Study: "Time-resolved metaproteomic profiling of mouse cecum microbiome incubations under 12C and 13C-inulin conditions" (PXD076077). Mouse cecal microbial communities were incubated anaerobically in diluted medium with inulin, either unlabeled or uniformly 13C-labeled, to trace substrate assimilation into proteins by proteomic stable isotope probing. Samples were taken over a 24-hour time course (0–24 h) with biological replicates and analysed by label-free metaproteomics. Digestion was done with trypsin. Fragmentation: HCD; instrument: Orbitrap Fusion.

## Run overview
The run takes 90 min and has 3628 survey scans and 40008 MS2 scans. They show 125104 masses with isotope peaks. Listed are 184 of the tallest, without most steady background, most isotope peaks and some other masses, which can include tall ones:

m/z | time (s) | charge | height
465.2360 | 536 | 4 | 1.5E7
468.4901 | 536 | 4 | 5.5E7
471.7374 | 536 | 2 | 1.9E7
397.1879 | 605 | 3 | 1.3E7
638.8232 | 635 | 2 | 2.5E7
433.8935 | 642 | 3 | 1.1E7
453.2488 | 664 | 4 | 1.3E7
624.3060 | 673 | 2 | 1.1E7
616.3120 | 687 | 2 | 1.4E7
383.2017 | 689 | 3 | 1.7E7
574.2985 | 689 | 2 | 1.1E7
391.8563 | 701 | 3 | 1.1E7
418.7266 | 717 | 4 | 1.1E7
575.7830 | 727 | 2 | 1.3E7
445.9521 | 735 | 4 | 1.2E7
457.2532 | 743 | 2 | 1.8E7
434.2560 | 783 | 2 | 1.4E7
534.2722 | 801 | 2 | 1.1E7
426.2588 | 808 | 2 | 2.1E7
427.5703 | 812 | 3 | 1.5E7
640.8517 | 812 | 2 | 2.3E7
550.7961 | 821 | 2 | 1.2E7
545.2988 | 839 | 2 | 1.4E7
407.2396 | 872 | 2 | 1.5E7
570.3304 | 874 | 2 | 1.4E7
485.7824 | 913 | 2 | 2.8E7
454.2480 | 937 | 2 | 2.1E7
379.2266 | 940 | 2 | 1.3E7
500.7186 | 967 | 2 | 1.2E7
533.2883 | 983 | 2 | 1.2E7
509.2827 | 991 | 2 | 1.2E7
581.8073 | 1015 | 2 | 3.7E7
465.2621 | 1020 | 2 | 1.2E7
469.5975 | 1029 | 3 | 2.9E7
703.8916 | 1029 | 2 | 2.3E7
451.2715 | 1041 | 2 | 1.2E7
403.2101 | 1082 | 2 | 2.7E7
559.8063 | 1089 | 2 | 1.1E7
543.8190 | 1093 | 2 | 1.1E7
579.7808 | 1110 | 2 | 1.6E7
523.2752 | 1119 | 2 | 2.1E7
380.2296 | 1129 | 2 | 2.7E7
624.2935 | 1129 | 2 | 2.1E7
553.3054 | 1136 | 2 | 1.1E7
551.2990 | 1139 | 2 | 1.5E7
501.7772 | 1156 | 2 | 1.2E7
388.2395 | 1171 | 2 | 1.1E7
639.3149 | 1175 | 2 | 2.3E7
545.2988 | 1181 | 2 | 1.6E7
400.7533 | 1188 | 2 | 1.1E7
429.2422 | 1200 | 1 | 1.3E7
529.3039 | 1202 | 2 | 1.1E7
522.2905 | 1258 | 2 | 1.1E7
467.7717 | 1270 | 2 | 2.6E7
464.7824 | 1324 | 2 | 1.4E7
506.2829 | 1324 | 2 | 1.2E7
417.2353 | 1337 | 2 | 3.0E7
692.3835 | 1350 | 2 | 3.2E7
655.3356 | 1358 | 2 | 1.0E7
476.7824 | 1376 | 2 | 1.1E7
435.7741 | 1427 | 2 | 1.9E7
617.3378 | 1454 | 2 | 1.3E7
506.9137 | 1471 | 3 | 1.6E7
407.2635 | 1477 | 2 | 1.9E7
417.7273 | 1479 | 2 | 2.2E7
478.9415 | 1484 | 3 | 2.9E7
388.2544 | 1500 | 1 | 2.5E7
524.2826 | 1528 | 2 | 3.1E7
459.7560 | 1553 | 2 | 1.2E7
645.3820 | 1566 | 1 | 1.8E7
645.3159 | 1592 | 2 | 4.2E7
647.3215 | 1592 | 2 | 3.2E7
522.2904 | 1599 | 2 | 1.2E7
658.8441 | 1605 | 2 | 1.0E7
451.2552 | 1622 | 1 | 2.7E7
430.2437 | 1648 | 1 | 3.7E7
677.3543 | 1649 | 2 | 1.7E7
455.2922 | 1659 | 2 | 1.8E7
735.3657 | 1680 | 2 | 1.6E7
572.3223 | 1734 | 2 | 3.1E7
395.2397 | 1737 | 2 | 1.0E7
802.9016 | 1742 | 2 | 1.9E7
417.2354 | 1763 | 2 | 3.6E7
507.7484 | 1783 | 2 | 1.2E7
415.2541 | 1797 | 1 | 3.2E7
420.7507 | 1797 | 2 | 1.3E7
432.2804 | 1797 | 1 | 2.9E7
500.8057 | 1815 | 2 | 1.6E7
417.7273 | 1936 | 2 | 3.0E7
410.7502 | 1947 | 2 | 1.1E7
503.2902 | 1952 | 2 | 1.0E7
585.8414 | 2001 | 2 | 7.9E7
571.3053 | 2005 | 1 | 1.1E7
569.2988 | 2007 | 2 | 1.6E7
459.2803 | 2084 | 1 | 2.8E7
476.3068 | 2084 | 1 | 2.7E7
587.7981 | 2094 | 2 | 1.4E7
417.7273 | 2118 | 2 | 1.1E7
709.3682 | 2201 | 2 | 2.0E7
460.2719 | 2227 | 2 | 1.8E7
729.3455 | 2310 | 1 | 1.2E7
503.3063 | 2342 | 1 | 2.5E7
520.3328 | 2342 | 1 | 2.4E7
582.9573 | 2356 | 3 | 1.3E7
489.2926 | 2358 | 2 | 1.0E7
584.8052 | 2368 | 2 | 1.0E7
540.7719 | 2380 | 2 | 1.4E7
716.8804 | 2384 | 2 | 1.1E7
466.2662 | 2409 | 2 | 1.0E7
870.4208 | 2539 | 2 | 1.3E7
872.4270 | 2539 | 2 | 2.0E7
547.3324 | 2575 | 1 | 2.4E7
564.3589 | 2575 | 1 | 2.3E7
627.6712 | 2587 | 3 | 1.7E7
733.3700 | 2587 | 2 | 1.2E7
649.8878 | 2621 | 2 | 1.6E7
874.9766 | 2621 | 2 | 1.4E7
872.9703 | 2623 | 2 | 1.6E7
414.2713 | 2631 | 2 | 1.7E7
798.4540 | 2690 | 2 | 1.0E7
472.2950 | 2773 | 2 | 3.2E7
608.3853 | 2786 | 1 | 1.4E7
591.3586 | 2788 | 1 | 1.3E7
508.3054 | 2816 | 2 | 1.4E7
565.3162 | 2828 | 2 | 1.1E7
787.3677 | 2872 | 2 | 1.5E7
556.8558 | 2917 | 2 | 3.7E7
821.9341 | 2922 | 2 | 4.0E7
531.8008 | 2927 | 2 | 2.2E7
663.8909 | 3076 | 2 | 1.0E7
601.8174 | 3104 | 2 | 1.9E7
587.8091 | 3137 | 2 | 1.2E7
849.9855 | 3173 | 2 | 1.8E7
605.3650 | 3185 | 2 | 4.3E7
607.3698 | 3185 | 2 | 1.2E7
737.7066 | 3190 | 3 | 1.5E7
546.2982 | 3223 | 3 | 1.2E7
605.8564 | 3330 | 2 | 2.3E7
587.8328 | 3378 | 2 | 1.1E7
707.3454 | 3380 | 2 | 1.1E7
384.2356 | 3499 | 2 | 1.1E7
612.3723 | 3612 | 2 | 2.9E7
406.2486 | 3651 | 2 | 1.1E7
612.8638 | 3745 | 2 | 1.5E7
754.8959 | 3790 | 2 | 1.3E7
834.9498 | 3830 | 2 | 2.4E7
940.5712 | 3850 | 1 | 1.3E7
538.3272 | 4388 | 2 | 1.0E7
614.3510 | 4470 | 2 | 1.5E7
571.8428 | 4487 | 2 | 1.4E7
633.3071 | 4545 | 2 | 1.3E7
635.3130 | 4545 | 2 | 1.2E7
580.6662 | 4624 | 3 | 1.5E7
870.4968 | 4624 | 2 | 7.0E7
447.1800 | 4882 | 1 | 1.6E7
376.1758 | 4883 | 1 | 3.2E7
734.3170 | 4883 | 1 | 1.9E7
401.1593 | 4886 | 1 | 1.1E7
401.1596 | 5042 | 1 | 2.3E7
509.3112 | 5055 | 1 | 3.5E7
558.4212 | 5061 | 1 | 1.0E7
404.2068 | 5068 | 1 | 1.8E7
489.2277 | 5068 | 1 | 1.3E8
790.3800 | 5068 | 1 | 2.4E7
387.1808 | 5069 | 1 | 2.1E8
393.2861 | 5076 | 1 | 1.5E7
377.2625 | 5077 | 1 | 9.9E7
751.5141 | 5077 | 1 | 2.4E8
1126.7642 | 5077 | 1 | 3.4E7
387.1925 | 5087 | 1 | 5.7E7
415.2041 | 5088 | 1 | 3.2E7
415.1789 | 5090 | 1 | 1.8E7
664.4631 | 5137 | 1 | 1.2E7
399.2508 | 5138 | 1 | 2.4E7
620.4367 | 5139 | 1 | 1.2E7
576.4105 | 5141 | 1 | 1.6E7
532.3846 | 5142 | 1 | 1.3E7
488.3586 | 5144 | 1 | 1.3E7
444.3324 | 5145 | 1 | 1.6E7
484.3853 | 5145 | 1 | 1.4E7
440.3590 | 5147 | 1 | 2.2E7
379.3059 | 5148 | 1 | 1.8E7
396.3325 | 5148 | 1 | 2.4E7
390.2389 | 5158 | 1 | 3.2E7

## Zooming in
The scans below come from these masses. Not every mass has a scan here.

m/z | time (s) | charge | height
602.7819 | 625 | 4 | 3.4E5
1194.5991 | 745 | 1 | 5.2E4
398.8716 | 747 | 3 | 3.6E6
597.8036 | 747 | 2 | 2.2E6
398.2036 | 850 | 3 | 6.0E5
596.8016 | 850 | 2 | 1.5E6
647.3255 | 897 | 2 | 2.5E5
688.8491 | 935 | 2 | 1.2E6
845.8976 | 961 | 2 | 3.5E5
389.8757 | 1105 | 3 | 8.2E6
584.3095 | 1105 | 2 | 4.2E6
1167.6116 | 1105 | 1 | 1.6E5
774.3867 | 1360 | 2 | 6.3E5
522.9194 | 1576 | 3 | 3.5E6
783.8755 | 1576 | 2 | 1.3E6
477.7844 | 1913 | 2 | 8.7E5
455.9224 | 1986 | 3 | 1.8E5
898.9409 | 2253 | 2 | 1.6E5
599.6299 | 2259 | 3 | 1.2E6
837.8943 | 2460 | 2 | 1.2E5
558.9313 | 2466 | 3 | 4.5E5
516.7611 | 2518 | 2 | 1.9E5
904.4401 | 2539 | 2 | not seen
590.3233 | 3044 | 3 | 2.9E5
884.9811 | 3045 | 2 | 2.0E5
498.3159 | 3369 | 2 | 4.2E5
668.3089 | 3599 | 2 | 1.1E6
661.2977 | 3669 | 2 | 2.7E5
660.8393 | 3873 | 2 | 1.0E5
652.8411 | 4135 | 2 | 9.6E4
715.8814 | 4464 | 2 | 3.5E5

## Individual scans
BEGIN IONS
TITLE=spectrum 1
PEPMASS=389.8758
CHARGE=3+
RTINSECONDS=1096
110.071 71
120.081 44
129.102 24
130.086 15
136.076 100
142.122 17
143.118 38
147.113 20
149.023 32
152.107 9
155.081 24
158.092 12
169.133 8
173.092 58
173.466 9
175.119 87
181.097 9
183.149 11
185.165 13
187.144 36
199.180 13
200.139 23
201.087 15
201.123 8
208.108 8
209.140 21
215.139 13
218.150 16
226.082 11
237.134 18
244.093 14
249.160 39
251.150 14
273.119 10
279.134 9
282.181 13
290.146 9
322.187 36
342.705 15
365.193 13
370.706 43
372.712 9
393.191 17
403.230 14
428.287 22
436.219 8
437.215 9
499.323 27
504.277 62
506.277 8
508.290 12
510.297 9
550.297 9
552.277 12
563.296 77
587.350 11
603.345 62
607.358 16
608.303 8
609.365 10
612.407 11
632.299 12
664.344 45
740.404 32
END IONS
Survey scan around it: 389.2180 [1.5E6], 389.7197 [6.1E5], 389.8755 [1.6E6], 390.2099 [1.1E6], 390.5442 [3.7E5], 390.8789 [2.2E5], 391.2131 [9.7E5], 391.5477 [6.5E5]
Peak labels: 110.071 [imm. H]; 158.092 [y1-NH3]; 173.092 [a2]; 175.119 [y1]; 201.087 [b2]; 273.119 [y2-NH3]; 290.146 [y2]; 365.193 [int(NLH)]; 370.706 [y6^2]; 403.230 [y3]; 504.277 [y4]; 603.345 [y5]; 664.344 [b6]; 740.404 [y6]
Rank 1: AENLHVTLDR
Chance of being right: 99%

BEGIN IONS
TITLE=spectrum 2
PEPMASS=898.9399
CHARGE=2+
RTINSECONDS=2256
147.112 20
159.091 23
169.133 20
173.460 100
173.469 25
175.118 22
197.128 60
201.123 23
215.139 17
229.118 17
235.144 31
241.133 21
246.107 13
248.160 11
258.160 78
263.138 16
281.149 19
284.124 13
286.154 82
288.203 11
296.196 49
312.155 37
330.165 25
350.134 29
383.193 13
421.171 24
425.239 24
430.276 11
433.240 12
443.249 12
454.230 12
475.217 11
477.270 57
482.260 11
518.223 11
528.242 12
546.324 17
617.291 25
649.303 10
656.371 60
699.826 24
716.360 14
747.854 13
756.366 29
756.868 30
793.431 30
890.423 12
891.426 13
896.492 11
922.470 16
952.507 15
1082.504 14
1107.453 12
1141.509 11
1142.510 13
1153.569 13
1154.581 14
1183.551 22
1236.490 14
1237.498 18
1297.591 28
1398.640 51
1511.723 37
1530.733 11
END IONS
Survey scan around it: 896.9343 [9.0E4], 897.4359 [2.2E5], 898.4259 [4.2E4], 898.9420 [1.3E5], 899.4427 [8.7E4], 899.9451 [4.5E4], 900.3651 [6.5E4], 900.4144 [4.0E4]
Peak labels: 159.091 [imm. W]; 175.118 [y1]; 258.160 [a2]; 286.154 [b2]; 288.203 [y2]; 430.276 [y4]; 482.260 [int(PEAAL)]; 649.303 [y11^2]; 656.371 [y6]; 699.826 [y12^2]; 747.854 [y13-NH3^2]; 756.366 [y13^2]; 756.868 [y13^2+i]; 793.431 [y7]; 890.423 [p-NH3^2]; 922.470 [y8]; 1082.504 [y9]; 1141.509 [b9]; 1142.510 [b9+i]; 1183.551 [y10]; 1297.591 [y11]; 1398.640 [y12]; 1511.723 [y13]
Rank 1: WVITNTC[Carbamidomethyl]EHPEAALR
Chance of being right: 99%

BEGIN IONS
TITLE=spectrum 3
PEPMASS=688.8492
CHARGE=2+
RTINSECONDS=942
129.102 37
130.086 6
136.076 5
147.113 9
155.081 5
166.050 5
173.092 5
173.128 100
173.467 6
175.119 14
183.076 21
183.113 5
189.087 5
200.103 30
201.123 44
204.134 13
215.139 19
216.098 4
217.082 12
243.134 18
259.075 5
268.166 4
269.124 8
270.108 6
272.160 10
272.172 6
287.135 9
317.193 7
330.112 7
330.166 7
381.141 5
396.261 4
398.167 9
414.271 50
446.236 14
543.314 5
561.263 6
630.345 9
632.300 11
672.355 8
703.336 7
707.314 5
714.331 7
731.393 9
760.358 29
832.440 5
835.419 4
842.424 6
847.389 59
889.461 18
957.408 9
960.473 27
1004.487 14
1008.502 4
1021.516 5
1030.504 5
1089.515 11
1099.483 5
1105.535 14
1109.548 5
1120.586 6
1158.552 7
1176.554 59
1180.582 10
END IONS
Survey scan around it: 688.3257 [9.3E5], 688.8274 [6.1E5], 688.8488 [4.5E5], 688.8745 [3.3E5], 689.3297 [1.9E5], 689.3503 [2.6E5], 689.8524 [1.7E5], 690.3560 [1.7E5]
Peak labels: 129.102 [y1-H2O]; 130.086 [y1-NH3]; 147.113 [y1]; 155.081 [int(AT-H2O)]; 173.092 [int(AT)]; 173.128 [a2]; 183.113 [b2-H2O]; 189.087 [int(TS)]; 201.123 [b2]; 204.134 [y2]; 217.082 [int(TD)]; 268.166 [int(PLG)]; 272.160 [b3]; 396.261 [y4-H2O]; 414.271 [y4]; 543.314 [y5]; 630.345 [y6]; 731.393 [y7]; 832.440 [y8]; 889.461 [y9]; 1004.487 [y10]; 1105.535 [y11]; 1158.552 [y12-H2O]
Rank 1: TVATDGTTSEPLGK
Chance of being right: 99%
Likely interfering peptide: AQSELSGAADEAAR (2+, m/z 688.33): 175.119 [y1]; 200.103 [b2]; 287.135 [b3]; 317.193 [y3]; 446.236 [y4]; 561.263 [y5]; 632.300 [y6]; 703.336 [y7]; 760.358 [y8]; 847.389 [y9]; 960.473 [y10]; 1089.515 [y11]; 1176.554 [y12]

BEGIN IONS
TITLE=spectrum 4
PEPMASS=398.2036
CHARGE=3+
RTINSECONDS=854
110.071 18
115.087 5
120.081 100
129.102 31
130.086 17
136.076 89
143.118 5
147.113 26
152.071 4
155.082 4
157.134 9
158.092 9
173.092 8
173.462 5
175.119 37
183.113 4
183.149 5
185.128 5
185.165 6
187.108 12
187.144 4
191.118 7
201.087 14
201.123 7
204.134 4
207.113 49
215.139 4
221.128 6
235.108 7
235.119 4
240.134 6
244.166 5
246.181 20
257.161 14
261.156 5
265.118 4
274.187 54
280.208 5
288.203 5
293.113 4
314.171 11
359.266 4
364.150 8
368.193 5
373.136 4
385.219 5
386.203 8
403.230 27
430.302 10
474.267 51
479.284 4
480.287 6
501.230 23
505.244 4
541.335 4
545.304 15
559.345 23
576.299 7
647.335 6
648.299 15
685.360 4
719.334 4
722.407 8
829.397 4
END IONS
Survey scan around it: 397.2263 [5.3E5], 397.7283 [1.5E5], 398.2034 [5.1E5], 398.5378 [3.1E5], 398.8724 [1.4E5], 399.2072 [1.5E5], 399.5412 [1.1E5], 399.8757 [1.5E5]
Peak labels: 120.081 [b2-H2O^2]; 158.092 [y1-NH3]; 173.092 [int(AE-CO)]; 175.119 [y1]; 201.087 [int(AE)]; 240.134 [b2-NH3]; 257.161 [b2]; 274.187 [y2]; 368.193 [b3-H2O]; 373.136 [int(QED)]; 385.219 [y3-H2O]; 386.203 [b3]; 403.230 [y3]; 474.267 [y4]; 501.230 [b4]; 545.304 [y5]; 648.299 [b5]; 719.334 [b6]
Rank 1: KQEDFAAEVR
Chance of being right: 99%

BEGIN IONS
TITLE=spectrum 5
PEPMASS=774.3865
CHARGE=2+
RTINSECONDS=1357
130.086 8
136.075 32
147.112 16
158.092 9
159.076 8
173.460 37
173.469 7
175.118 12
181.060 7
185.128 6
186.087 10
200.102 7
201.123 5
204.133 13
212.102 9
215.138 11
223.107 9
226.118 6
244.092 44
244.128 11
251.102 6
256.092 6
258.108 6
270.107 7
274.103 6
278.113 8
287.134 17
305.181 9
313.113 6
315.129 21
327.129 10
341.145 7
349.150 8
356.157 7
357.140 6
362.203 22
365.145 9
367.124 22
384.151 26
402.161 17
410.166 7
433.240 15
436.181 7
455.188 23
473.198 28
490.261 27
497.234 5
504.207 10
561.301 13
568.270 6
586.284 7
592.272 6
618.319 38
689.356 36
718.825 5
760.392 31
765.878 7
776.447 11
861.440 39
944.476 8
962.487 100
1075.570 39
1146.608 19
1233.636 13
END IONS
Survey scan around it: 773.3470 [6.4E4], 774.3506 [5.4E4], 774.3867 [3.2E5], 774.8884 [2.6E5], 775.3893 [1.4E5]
Peak labels: no ion series assigned
Rank 1: none found

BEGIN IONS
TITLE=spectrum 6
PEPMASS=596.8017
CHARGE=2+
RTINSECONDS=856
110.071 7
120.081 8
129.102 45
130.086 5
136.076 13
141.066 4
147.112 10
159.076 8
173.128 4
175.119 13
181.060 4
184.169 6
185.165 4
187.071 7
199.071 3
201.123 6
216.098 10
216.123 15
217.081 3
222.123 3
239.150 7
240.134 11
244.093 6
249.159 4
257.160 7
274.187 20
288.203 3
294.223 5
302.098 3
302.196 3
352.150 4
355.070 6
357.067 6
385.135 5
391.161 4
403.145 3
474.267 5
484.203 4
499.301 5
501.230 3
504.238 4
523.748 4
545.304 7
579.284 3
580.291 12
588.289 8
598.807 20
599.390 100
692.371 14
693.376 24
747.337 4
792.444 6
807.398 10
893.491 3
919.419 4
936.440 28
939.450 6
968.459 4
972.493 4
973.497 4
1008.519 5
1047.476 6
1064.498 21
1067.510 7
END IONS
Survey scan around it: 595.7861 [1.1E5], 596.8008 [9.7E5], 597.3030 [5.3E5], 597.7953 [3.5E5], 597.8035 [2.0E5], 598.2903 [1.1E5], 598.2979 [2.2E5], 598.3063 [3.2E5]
Same neutral mass as scan 4, in a different charge state and at about the same time. Recurring here: that scan's b2, b4, y1, y2, y4 and y5.
Peak labels: 120.081 [imm. F]; 175.119 [y1]; 239.150 [b2-H2O]; 240.134 [b2-NH3]; 257.160 [b2]; 274.187 [y2]; 474.267 [y4]; 484.203 [b4-NH3]; 501.230 [b4]; 523.748 [y9-H2O^2]; 545.304 [y5]; 588.289 [p-NH3^2]; 692.371 [y6]; 807.398 [y7]; 919.419 [b8]; 936.440 [y8]; 1047.476 [y9-NH3]; 1064.498 [y9]
Rank 1: KQEDFAAEVR
Chance of being right: 99%

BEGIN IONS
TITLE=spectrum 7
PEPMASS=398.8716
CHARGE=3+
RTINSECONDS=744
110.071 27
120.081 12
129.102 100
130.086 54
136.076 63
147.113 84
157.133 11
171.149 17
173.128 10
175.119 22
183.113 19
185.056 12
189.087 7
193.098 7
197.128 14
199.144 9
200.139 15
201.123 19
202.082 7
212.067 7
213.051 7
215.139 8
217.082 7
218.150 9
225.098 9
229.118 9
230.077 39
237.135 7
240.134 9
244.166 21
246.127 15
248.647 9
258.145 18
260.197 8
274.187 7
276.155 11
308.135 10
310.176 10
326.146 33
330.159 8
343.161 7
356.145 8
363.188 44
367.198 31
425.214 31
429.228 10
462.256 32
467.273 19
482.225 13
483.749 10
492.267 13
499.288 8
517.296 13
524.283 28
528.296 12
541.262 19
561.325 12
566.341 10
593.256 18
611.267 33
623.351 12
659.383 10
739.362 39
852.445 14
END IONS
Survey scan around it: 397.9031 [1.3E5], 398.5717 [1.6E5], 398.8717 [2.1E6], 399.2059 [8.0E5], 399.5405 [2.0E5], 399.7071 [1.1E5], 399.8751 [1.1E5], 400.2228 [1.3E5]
Peak labels: 129.102 [y1-H2O]; 130.086 [y1-NH3]; 136.076 [imm. Y]; 147.113 [y1]; 201.123 [a2]; 229.118 [b2]; 310.176 [y2]; 343.161 [b3]; 367.198 [y3]; 482.225 [y4]; 483.749 [y8^2]; 541.262 [y9^2]; 593.256 [y5-H2O]; 611.267 [y5]; 739.362 [y6]; 852.445 [y7]
Rank 1: LDNLKEDGYK
Chance of being right: 99%

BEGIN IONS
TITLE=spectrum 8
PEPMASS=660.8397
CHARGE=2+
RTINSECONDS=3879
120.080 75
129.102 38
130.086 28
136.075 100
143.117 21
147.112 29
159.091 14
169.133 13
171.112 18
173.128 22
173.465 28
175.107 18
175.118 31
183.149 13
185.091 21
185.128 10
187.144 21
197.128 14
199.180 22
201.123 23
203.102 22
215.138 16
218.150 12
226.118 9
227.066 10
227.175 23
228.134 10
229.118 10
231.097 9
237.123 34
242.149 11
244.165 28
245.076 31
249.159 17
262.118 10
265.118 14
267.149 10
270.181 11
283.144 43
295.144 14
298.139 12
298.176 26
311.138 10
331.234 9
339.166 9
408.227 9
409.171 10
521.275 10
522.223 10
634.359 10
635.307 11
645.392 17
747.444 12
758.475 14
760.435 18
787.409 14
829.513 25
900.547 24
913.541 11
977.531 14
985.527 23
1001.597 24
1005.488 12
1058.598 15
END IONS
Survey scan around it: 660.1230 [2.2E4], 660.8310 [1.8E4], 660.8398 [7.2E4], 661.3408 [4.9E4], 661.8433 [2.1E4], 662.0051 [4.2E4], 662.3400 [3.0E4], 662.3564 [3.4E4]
Peak labels: 129.102 [y1-H2O]; 130.086 [y1-NH3]; 147.112 [y1]; 227.066 [b2-H2O]; 245.076 [b2]; 521.275 [y4]; 634.359 [y5]; 747.444 [y6]; 977.531 [y8]; 1058.598 [y9-H2O]
Rank 1: EDVTEIIM[Oxidation]NIK
Chance of being right: 45%
Also possible: EDVTEIIM[Oxidation]NLK, 45%
Leucine and isoleucine cannot be told apart here.

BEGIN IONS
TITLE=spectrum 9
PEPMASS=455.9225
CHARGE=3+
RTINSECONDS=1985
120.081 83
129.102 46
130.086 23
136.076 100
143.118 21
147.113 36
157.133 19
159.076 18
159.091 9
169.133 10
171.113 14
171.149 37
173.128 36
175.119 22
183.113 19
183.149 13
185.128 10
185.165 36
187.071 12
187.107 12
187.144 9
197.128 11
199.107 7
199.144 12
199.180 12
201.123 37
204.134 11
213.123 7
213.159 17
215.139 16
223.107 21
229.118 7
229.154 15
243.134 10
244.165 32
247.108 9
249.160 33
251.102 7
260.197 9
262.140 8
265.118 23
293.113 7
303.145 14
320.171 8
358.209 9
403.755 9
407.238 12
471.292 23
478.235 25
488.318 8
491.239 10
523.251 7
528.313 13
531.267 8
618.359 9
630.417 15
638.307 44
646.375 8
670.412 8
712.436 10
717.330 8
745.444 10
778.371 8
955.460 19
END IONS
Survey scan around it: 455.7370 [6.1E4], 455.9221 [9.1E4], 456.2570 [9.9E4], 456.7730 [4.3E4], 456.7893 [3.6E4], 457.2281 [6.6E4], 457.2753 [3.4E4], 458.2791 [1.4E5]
Peak labels: 120.081 [imm. F]; 129.102 [y1-H2O]; 130.086 [y1-NH3]; 147.113 [y1]; 171.149 [a2]; 199.144 [b2]; 358.209 [y3]; 478.235 [y8^2]; 955.460 [y8]
Rank 1: VVLVPDHFTPNK
Chance of being right: 90%

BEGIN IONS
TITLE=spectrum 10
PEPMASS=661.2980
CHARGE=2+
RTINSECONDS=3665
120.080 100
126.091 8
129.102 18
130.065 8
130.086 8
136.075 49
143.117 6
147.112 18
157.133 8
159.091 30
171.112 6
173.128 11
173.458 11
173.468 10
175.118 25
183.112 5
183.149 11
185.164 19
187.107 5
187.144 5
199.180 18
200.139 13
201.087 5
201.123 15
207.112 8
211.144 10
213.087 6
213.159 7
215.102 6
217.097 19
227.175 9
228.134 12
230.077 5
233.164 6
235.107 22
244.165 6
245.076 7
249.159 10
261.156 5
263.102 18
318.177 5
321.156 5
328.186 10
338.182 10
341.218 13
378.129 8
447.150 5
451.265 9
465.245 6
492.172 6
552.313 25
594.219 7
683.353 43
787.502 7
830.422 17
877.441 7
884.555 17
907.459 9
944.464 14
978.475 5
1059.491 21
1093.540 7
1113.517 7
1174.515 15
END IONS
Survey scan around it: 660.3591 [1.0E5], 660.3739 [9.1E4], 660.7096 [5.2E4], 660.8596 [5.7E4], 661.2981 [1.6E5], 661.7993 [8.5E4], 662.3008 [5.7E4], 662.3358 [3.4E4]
Peak labels: 120.080 [imm. F]; 136.075 [imm. Y]; 175.118 [y1]; 230.077 [int(DN)]; 235.107 [a2]; 263.102 [b2]; 321.156 [y2-NH3]; 338.182 [y2]; 378.129 [b3]; 451.265 [y3]; 492.172 [b4]; 552.313 [y4]; 683.353 [y5]; 830.422 [y6]; 944.464 [y7]; 1059.491 [y8]; 1174.515 [y9]
Rank 1: FDDNFMTLYR
Chance of being right: 99%

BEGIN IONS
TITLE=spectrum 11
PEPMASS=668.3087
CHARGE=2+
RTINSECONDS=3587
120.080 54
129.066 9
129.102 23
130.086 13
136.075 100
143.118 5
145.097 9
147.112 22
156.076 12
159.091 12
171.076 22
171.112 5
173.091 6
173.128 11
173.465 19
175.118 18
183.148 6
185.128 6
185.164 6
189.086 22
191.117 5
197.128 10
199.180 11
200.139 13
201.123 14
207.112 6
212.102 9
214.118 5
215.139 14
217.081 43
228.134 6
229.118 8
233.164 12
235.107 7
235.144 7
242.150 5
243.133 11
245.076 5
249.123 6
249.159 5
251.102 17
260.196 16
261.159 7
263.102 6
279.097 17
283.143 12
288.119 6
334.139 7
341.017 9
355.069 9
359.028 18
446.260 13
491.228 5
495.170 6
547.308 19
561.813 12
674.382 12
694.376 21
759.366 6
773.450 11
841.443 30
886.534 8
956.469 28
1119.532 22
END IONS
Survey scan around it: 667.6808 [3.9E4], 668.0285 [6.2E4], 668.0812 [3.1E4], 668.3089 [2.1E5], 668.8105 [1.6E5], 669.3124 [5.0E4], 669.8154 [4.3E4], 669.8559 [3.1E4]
Peak labels: 120.080 [imm. F]; 129.102 [y1-H2O]; 130.086 [y1-NH3]; 136.075 [imm. Y]; 147.112 [y1]; 189.086 [a2]; 215.139 [int(EL-CO)]; 217.081 [b2]; 235.107 [int(DF-CO)]; 243.133 [int(EL)]; 249.123 [int(FT)]; 251.102 [int(DY-CO)]; 260.196 [y2]; 263.102 [int(DF)]; 279.097 [int(DY)]; 288.119 [int(TGE)]; 446.260 [y4]; 495.170 [b4]; 547.308 [y5]; 694.376 [y6]; 841.443 [y7]; 956.469 [y8]; 1119.532 [y9]
Rank 1: TDYDFFTGELK
Chance of being right: 99%

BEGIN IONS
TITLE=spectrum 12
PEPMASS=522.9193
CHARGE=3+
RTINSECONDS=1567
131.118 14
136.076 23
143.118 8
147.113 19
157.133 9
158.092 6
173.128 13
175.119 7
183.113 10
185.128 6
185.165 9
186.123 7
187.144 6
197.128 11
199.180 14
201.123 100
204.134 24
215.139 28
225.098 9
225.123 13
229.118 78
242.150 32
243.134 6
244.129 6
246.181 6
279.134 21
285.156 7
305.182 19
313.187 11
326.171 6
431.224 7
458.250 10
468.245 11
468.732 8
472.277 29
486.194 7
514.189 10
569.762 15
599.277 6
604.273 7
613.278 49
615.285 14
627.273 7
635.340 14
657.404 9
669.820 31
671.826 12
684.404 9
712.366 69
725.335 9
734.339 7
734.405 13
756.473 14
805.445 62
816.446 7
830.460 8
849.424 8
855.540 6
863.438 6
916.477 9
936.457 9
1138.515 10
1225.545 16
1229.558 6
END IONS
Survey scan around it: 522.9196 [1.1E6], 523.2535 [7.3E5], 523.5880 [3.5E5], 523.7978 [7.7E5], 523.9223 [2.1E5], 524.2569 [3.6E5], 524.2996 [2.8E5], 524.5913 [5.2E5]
Peak labels: 136.076 [imm. Y]; 147.113 [y1]; 186.123 [y2-H2O]; 201.123 [a2]; 204.134 [y2]; 215.139 [int(EI-CO)]; 225.098 [int(SH)]; 225.123 [int(EI-H2O)]; 229.118 [b2]; 243.134 [int(EI)]; 305.182 [y3]; 468.245 [y4]; 468.732 [y8^2]; 569.762 [y10^2]; 604.273 [y11-H2O^2]; 613.278 [y11^2]; 669.820 [y12^2]; 712.366 [y6]; 725.335 [y13-H2O^2]; 734.339 [y13^2]; 849.424 [y7]; 936.457 [y8]; 1138.515 [y10]; 1225.545 [y11]
Rank 1: VEISSDSHPFYTGK
Chance of being right: 99%

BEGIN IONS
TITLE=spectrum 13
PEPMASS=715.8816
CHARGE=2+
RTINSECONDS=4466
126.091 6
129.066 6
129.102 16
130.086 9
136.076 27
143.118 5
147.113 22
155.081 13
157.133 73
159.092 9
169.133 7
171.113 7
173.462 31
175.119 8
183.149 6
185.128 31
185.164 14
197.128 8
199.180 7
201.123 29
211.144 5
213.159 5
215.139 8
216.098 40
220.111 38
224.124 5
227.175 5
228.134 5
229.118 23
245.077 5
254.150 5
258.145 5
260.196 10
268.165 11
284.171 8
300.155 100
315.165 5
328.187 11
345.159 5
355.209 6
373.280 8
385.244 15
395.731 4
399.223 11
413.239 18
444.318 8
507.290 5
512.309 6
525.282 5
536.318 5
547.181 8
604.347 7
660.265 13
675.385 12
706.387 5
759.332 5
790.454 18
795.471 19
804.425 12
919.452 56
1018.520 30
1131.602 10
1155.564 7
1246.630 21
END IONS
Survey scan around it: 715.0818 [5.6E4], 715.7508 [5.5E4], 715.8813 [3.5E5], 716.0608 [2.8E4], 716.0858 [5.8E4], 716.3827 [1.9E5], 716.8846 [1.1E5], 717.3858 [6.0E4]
Peak labels: 129.102 [y1-H2O]; 130.086 [y1-NH3]; 147.113 [y1]; 157.133 [a2]; 185.128 [b2]; 185.164 [int(LV-CO)]; 199.180 [int(LI-CO)]; 201.123 [int(ID-CO)]; 213.159 [int(LV)]; 227.175 [int(LI)]; 229.118 [int(ID)]; 245.077 [int(DE)]; 260.196 [y2]; 300.155 [b3]; 328.187 [int(DLV)]; 345.159 [int(C[Carbamidomethyl]AL)]; 373.280 [y3]; 385.244 [a4]; 413.239 [b4]; 444.318 [y4]; 512.309 [b5]; 604.347 [y5]; 675.385 [y6]; 804.425 [y7]; 919.452 [y8]; 1018.520 [y9]; 1131.602 [y10]; 1246.630 [y11]
Rank 1: AIDLVDEAC[Carbamidomethyl]ALIK
Chance of being right: 99%

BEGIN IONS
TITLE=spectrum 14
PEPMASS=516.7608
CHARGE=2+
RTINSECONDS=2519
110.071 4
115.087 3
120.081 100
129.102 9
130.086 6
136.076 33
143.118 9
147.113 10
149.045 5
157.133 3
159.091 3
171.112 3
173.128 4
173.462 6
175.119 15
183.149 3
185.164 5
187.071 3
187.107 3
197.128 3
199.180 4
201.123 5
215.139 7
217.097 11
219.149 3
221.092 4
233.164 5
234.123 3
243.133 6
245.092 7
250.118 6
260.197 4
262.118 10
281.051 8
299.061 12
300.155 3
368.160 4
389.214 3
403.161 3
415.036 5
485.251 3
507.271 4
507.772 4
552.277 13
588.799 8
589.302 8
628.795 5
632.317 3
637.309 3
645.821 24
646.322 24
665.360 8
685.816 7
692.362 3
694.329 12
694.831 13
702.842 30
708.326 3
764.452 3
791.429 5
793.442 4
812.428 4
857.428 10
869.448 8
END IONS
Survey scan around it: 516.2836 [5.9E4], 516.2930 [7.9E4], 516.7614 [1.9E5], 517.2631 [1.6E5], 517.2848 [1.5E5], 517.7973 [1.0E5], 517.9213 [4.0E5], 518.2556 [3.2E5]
Peak labels: 120.081 [imm. F]; 136.076 [imm. Y]; 175.119 [y1]; 221.092 [b2]; 368.160 [b3]; 389.214 [y3]; 552.277 [y4]; 665.360 [y5]; 812.428 [y6]; 869.448 [y7]
Rank 1: YGFIYVDR
Chance of being right: 99%

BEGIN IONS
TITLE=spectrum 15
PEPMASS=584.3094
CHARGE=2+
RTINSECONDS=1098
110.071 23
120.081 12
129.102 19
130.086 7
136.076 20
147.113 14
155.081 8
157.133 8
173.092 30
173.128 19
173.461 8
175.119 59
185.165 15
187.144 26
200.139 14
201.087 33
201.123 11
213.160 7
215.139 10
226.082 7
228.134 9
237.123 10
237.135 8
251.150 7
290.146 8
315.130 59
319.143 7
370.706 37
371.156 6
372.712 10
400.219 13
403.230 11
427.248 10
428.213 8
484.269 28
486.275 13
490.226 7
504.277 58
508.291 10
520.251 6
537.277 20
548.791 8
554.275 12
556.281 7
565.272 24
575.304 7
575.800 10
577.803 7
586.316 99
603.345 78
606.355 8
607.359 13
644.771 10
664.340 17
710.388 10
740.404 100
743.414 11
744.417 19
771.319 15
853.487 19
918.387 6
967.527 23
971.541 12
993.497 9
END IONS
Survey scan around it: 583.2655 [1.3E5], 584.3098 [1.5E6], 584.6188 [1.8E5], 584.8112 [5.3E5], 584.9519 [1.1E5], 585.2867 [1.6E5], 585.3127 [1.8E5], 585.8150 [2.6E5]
The same neutral mass as scan 1, at another charge and at about the same time. Shared peaks include scan 1's b6, y1, y2, y3, y4, y5, y6 and y6^2.
Peak labels: 110.071 [imm. H]; 173.092 [a2]; 173.128 [int(VT-CO)]; 175.119 [y1]; 187.144 [int(TL-CO)]; 200.139 [int(NL-CO)]; 201.087 [b2]; 201.123 [int(VT)]; 215.139 [int(TL)]; 228.134 [int(NL)]; 237.135 [int(HV)]; 251.150 [int(LH)]; 290.146 [y2]; 315.130 [b3]; 370.706 [y6^2]; 400.219 [a4]; 403.230 [y3]; 427.248 [y7^2]; 428.213 [b4]; 484.269 [y8^2]; 504.277 [y4]; 537.277 [a5]; 548.791 [y9^2]; 565.272 [b5]; 575.304 [p-H2O^2]; 575.800 [p-NH3^2]; 586.316 [y5-NH3]; 603.345 [y5]; 664.340 [b6]; 740.404 [y6]; 853.487 [y7]; 967.527 [y8]; 993.497 [b9]
Rank 1: AENLHVTLDR
Chance of being right: 99%

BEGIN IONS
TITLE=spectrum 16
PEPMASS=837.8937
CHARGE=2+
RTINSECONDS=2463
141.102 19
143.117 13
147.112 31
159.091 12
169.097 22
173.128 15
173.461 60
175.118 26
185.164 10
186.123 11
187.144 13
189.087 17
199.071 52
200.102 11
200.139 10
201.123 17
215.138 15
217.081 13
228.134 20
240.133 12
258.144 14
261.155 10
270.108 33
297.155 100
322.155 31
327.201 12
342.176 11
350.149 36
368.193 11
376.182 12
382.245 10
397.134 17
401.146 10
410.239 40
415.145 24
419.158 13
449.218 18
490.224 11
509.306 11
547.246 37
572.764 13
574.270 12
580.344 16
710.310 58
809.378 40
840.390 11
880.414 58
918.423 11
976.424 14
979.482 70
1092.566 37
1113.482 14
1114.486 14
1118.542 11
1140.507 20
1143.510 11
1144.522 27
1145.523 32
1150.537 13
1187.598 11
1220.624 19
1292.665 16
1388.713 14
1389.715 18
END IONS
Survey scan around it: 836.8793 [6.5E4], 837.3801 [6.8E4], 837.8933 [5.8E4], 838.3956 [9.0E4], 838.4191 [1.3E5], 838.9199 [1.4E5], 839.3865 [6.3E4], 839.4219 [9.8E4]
Peak labels: 147.112 [y1]; 159.091 [imm. W]; 258.144 [y2-H2O]; 322.155 [a2]; 350.149 [b2]; 449.218 [b3]; 976.424 [y8]; 1113.482 [y9]; 1114.486 [y9+i]
Rank 1: WYVLHTYSGYEEK
Chance of being right: 90%

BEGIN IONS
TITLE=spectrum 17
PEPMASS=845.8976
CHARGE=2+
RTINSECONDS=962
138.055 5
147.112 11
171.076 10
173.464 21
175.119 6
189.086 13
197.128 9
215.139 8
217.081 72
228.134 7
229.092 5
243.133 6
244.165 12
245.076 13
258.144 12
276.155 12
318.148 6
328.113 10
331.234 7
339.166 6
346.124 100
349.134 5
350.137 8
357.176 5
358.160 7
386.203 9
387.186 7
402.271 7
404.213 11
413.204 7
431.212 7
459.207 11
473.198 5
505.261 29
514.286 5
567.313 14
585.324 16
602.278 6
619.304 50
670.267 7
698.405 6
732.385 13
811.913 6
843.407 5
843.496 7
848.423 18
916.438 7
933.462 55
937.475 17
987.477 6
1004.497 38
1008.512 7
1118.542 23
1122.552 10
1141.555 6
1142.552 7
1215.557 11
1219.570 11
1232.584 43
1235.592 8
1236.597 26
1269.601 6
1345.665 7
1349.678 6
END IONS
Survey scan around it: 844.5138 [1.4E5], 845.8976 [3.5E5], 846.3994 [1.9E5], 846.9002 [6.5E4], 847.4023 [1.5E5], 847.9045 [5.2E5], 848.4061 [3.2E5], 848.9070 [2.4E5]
Peak labels: 147.112 [y1]; 189.086 [a2]; 215.139 [int(EI-CO)]; 217.081 [b2]; 228.134 [int(IN)]; 229.092 [int(NN)]; 243.133 [int(EI)]; 245.076 [int(DE)]; 258.144 [y2-H2O]; 276.155 [y2]; 328.113 [b3-H2O]; 339.166 [int(EIN-H2O)]; 346.124 [b3]; 357.176 [int(EIN)]; 358.160 [int(DEI)]; 386.203 [y3-H2O]; 387.186 [y3-NH3]; 404.213 [y3]; 431.212 [a4]; 459.207 [b4]; 473.198 [int(NTQE)]; 505.261 [y4]; 602.278 [y5-NH3]; 619.304 [y5]; 670.267 [b6-NH3]; 732.385 [y6]; 916.438 [y8-NH3]; 933.462 [y8]; 987.477 [y9-NH3]; 1004.497 [y9]; 1118.542 [y10]; 1215.557 [y11-NH3]; 1232.584 [y11]; 1345.665 [y12]
Rank 1: TDEINNASNINTQEK
Chance of being right: 99%

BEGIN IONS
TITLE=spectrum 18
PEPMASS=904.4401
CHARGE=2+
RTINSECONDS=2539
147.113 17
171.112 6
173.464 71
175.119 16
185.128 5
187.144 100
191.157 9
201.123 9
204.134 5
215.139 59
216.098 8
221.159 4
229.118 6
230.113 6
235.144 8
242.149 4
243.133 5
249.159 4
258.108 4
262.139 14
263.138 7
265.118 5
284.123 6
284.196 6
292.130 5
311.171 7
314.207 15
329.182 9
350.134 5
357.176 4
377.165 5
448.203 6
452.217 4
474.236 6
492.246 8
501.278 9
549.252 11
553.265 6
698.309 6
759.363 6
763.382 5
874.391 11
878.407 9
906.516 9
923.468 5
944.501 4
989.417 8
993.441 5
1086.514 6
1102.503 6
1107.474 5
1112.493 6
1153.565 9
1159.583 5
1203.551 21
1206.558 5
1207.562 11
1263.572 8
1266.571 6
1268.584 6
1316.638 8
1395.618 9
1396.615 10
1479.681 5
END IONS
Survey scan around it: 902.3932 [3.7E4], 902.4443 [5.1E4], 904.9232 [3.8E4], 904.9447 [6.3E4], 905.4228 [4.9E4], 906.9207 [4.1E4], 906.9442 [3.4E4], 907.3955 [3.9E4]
Peak labels: 175.119 [y1]; 201.123 [b2]; 311.171 [b3-H2O]; 329.182 [b3]; 474.236 [b4-H2O]; 492.246 [b4]; 501.278 [y4]; 759.363 [y6]; 874.391 [y7]; 989.417 [y8]; 1102.503 [y9]; 1203.551 [y10]; 1316.638 [y11]
Rank 1: LSQYITLDDEEPTQR
Chance of being right: 99%

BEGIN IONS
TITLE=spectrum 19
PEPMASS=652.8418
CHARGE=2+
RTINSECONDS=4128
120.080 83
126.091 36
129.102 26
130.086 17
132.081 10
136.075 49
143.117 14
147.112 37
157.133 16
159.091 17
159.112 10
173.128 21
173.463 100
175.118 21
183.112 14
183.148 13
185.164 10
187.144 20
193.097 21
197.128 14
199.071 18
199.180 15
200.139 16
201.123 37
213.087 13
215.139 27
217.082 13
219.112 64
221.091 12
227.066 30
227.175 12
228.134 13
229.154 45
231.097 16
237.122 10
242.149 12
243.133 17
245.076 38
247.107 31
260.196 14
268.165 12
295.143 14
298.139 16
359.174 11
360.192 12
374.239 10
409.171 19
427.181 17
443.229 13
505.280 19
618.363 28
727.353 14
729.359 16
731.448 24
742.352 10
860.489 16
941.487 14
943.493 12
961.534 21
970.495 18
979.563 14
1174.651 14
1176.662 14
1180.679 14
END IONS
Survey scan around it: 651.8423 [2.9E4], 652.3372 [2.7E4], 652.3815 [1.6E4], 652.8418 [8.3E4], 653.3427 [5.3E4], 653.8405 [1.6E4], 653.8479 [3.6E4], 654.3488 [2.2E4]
Peak labels: 129.102 [y1-H2O]; 130.086 [y1-NH3]; 147.112 [y1]; 217.082 [a2]; 227.066 [b2-H2O]; 245.076 [b2]; 260.196 [y2]; 359.174 [int(IMN)]; 374.239 [y3]; 427.181 [b4-H2O]; 505.280 [y4]; 618.363 [y5]; 731.448 [y6]; 860.489 [y7]; 961.534 [y8]
Rank 1: EDVTEIIMNIK
Chance of being right: 50%
Also possible: EDVTEIIMNLK, 50%
Leucine and isoleucine cannot be told apart here.

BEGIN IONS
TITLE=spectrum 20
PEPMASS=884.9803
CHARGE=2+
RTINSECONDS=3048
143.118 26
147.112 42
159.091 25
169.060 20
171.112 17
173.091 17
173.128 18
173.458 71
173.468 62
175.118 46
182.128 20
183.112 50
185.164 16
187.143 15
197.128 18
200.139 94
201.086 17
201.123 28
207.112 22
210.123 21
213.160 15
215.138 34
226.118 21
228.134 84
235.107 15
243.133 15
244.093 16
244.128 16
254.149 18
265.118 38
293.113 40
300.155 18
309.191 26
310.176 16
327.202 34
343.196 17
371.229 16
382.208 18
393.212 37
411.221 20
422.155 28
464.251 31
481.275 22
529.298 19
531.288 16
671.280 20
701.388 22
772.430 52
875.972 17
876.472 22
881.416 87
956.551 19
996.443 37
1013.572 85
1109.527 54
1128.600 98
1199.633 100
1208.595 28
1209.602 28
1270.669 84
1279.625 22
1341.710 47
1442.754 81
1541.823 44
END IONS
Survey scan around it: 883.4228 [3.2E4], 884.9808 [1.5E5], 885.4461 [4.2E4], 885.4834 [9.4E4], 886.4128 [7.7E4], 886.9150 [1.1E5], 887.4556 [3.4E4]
Peak labels: 143.118 [int(AV-CO)]; 171.112 [int(AV)]; 173.091 [int(TA)]; 173.128 [int(VT-CO)]; 175.118 [y1]; 183.112 [int(VT-H2O)]; 200.139 [a2]; 201.123 [int(VT)]; 210.123 [b2-H2O]; 226.118 [int(TAA-H2O)]; 228.134 [b2]; 244.093 [int(ADG)]; 244.128 [int(TAA)]; 309.191 [b3-H2O]; 310.176 [b3-NH3]; 327.202 [b3]; 343.196 [int(VTAA)]; 371.229 [int(VVTA)]; 411.221 [b4-NH3]; 481.275 [b5-H2O]; 531.288 [y4]; 701.388 [y6]; 772.430 [y7]; 875.972 [p-H2O^2]; 876.472 [p-NH3^2]; 956.551 [y9]; 1013.572 [y10]; 1128.600 [y11]; 1199.633 [y12]; 1270.669 [y13]; 1341.710 [y14]; 1442.754 [y15]; 1541.823 [y16]
Rank 1: QVVTAAADGAIAAVQVER
Chance of being right: 99%

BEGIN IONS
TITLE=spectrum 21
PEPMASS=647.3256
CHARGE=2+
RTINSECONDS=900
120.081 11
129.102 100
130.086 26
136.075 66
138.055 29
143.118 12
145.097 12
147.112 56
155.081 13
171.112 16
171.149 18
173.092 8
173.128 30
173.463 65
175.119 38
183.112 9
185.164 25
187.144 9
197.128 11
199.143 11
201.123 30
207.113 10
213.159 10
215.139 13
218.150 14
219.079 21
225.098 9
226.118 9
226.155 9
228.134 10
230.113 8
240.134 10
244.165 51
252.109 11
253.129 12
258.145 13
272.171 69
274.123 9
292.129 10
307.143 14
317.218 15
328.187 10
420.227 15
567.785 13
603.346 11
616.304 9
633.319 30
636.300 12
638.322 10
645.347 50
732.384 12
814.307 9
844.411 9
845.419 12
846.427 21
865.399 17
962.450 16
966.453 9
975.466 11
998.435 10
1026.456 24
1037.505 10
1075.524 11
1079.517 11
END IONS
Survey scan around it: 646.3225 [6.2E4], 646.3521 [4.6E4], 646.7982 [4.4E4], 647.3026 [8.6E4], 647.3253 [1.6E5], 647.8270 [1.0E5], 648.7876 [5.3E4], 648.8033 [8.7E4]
Peak labels: no ion series assigned
Rank 1: no reliable match

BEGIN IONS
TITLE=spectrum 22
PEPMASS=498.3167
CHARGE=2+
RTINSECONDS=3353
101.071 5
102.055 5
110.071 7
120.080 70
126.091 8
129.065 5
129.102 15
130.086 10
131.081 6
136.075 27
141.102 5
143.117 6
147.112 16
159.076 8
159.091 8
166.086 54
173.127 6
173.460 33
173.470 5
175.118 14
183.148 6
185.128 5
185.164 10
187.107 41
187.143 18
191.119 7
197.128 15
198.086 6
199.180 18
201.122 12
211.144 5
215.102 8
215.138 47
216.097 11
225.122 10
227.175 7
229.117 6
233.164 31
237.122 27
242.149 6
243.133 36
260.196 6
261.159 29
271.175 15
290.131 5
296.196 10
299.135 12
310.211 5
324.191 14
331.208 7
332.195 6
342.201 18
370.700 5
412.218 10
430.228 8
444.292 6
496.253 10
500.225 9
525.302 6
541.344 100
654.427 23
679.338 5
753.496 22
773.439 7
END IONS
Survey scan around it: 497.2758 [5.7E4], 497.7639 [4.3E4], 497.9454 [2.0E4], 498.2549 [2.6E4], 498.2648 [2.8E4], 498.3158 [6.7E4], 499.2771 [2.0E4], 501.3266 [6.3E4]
Peak labels: 102.055 [a1]; 175.118 [y1]; 215.138 [a2]; 225.122 [b2-H2O]; 243.133 [b2]; 271.175 [y5^2]; 310.211 [int(VLP)]; 324.191 [b3-H2O]; 331.208 [y3]; 342.201 [b3]; 444.292 [y4]; 541.344 [y5]; 654.427 [y6]; 753.496 [y7]
Rank 1: ELVLPLVGR
Chance of being right: 99%

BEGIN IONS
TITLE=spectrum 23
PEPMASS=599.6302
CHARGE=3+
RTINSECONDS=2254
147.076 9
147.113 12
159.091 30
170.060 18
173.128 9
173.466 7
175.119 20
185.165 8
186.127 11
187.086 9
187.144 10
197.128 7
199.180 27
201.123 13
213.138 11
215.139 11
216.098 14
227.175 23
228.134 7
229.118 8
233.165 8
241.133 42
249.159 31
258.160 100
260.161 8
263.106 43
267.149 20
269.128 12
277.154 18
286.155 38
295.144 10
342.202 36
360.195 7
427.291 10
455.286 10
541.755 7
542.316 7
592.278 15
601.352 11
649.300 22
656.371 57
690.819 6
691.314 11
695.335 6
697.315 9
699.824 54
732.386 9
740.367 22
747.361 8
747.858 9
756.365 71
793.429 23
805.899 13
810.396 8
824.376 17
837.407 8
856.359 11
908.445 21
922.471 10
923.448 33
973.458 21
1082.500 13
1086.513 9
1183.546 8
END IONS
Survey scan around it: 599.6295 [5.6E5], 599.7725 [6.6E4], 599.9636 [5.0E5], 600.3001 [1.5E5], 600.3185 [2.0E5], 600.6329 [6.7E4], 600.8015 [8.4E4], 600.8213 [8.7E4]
Same neutral mass as scan 2, in a different charge state and at about the same time. Recurring here: scan 2's y6, y7, y8, y9, y10, y11^2, y12^2 and y13^2.
Peak labels: 159.091 [imm. W]; 175.119 [y1]; 187.144 [int(IT-CO)]; 197.128 [int(IT-H2O)]; 215.139 [int(IT)]; 216.098 [int(TN)]; 258.160 [a2]; 286.155 [b2]; 541.755 [y9^2]; 592.278 [y10^2]; 649.300 [y11^2]; 656.371 [y6]; 690.819 [y12-H2O^2]; 691.314 [y12-NH3^2]; 699.824 [y12^2]; 747.361 [y13-H2O^2]; 747.858 [y13-NH3^2]; 756.365 [y13^2]; 793.429 [y7]; 805.899 [y14^2]; 922.471 [y8]; 1082.500 [y9]; 1183.546 [y10]
Rank 1: WVITNTC[Carbamidomethyl]EHPEAALR
Chance of being right: 99%

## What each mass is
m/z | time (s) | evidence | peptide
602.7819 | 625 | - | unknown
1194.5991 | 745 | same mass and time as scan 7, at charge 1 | LDNLKEDGYK
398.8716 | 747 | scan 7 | LDNLKEDGYK
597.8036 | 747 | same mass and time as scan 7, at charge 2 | LDNLKEDGYK
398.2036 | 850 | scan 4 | KQEDFAAEVR
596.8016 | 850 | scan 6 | KQEDFAAEVR
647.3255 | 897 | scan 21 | unknown
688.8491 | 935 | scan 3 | TVATDGTTSEPLGK
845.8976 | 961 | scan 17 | TDEINNASNINTQEK
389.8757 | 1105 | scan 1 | AENLHVTLDR
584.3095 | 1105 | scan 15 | AENLHVTLDR
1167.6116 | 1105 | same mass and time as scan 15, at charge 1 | AENLHVTLDR
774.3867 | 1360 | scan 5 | unknown
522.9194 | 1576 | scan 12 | VEISSDSHPFYTGK
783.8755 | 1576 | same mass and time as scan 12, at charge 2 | VEISSDSHPFYTGK
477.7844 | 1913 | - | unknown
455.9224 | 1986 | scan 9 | VVLVPDHFTPNK
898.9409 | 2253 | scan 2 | WVITNTC[Carbamidomethyl]EHPEAALR
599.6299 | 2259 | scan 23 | WVITNTC[Carbamidomethyl]EHPEAALR
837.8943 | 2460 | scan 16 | WYVLHTYSGYEEK
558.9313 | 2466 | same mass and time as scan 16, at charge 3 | WYVLHTYSGYEEK
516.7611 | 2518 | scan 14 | YGFIYVDR
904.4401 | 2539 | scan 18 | LSQYITLDDEEPTQR
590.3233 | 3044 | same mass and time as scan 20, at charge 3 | QVVTAAADGAIAAVQVER
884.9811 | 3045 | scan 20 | QVVTAAADGAIAAVQVER
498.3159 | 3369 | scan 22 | ELVLPLVGR
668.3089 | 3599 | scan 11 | TDYDFFTGELK
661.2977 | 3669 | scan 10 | FDDNFMTLYR
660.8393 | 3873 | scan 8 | EDVTEIIM[Oxidation]NIK (I or L uncertain)
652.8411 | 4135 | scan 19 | EDVTEIIMNIK (I or L uncertain)
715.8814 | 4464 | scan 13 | AIDLVDEAC[Carbamidomethyl]ALIK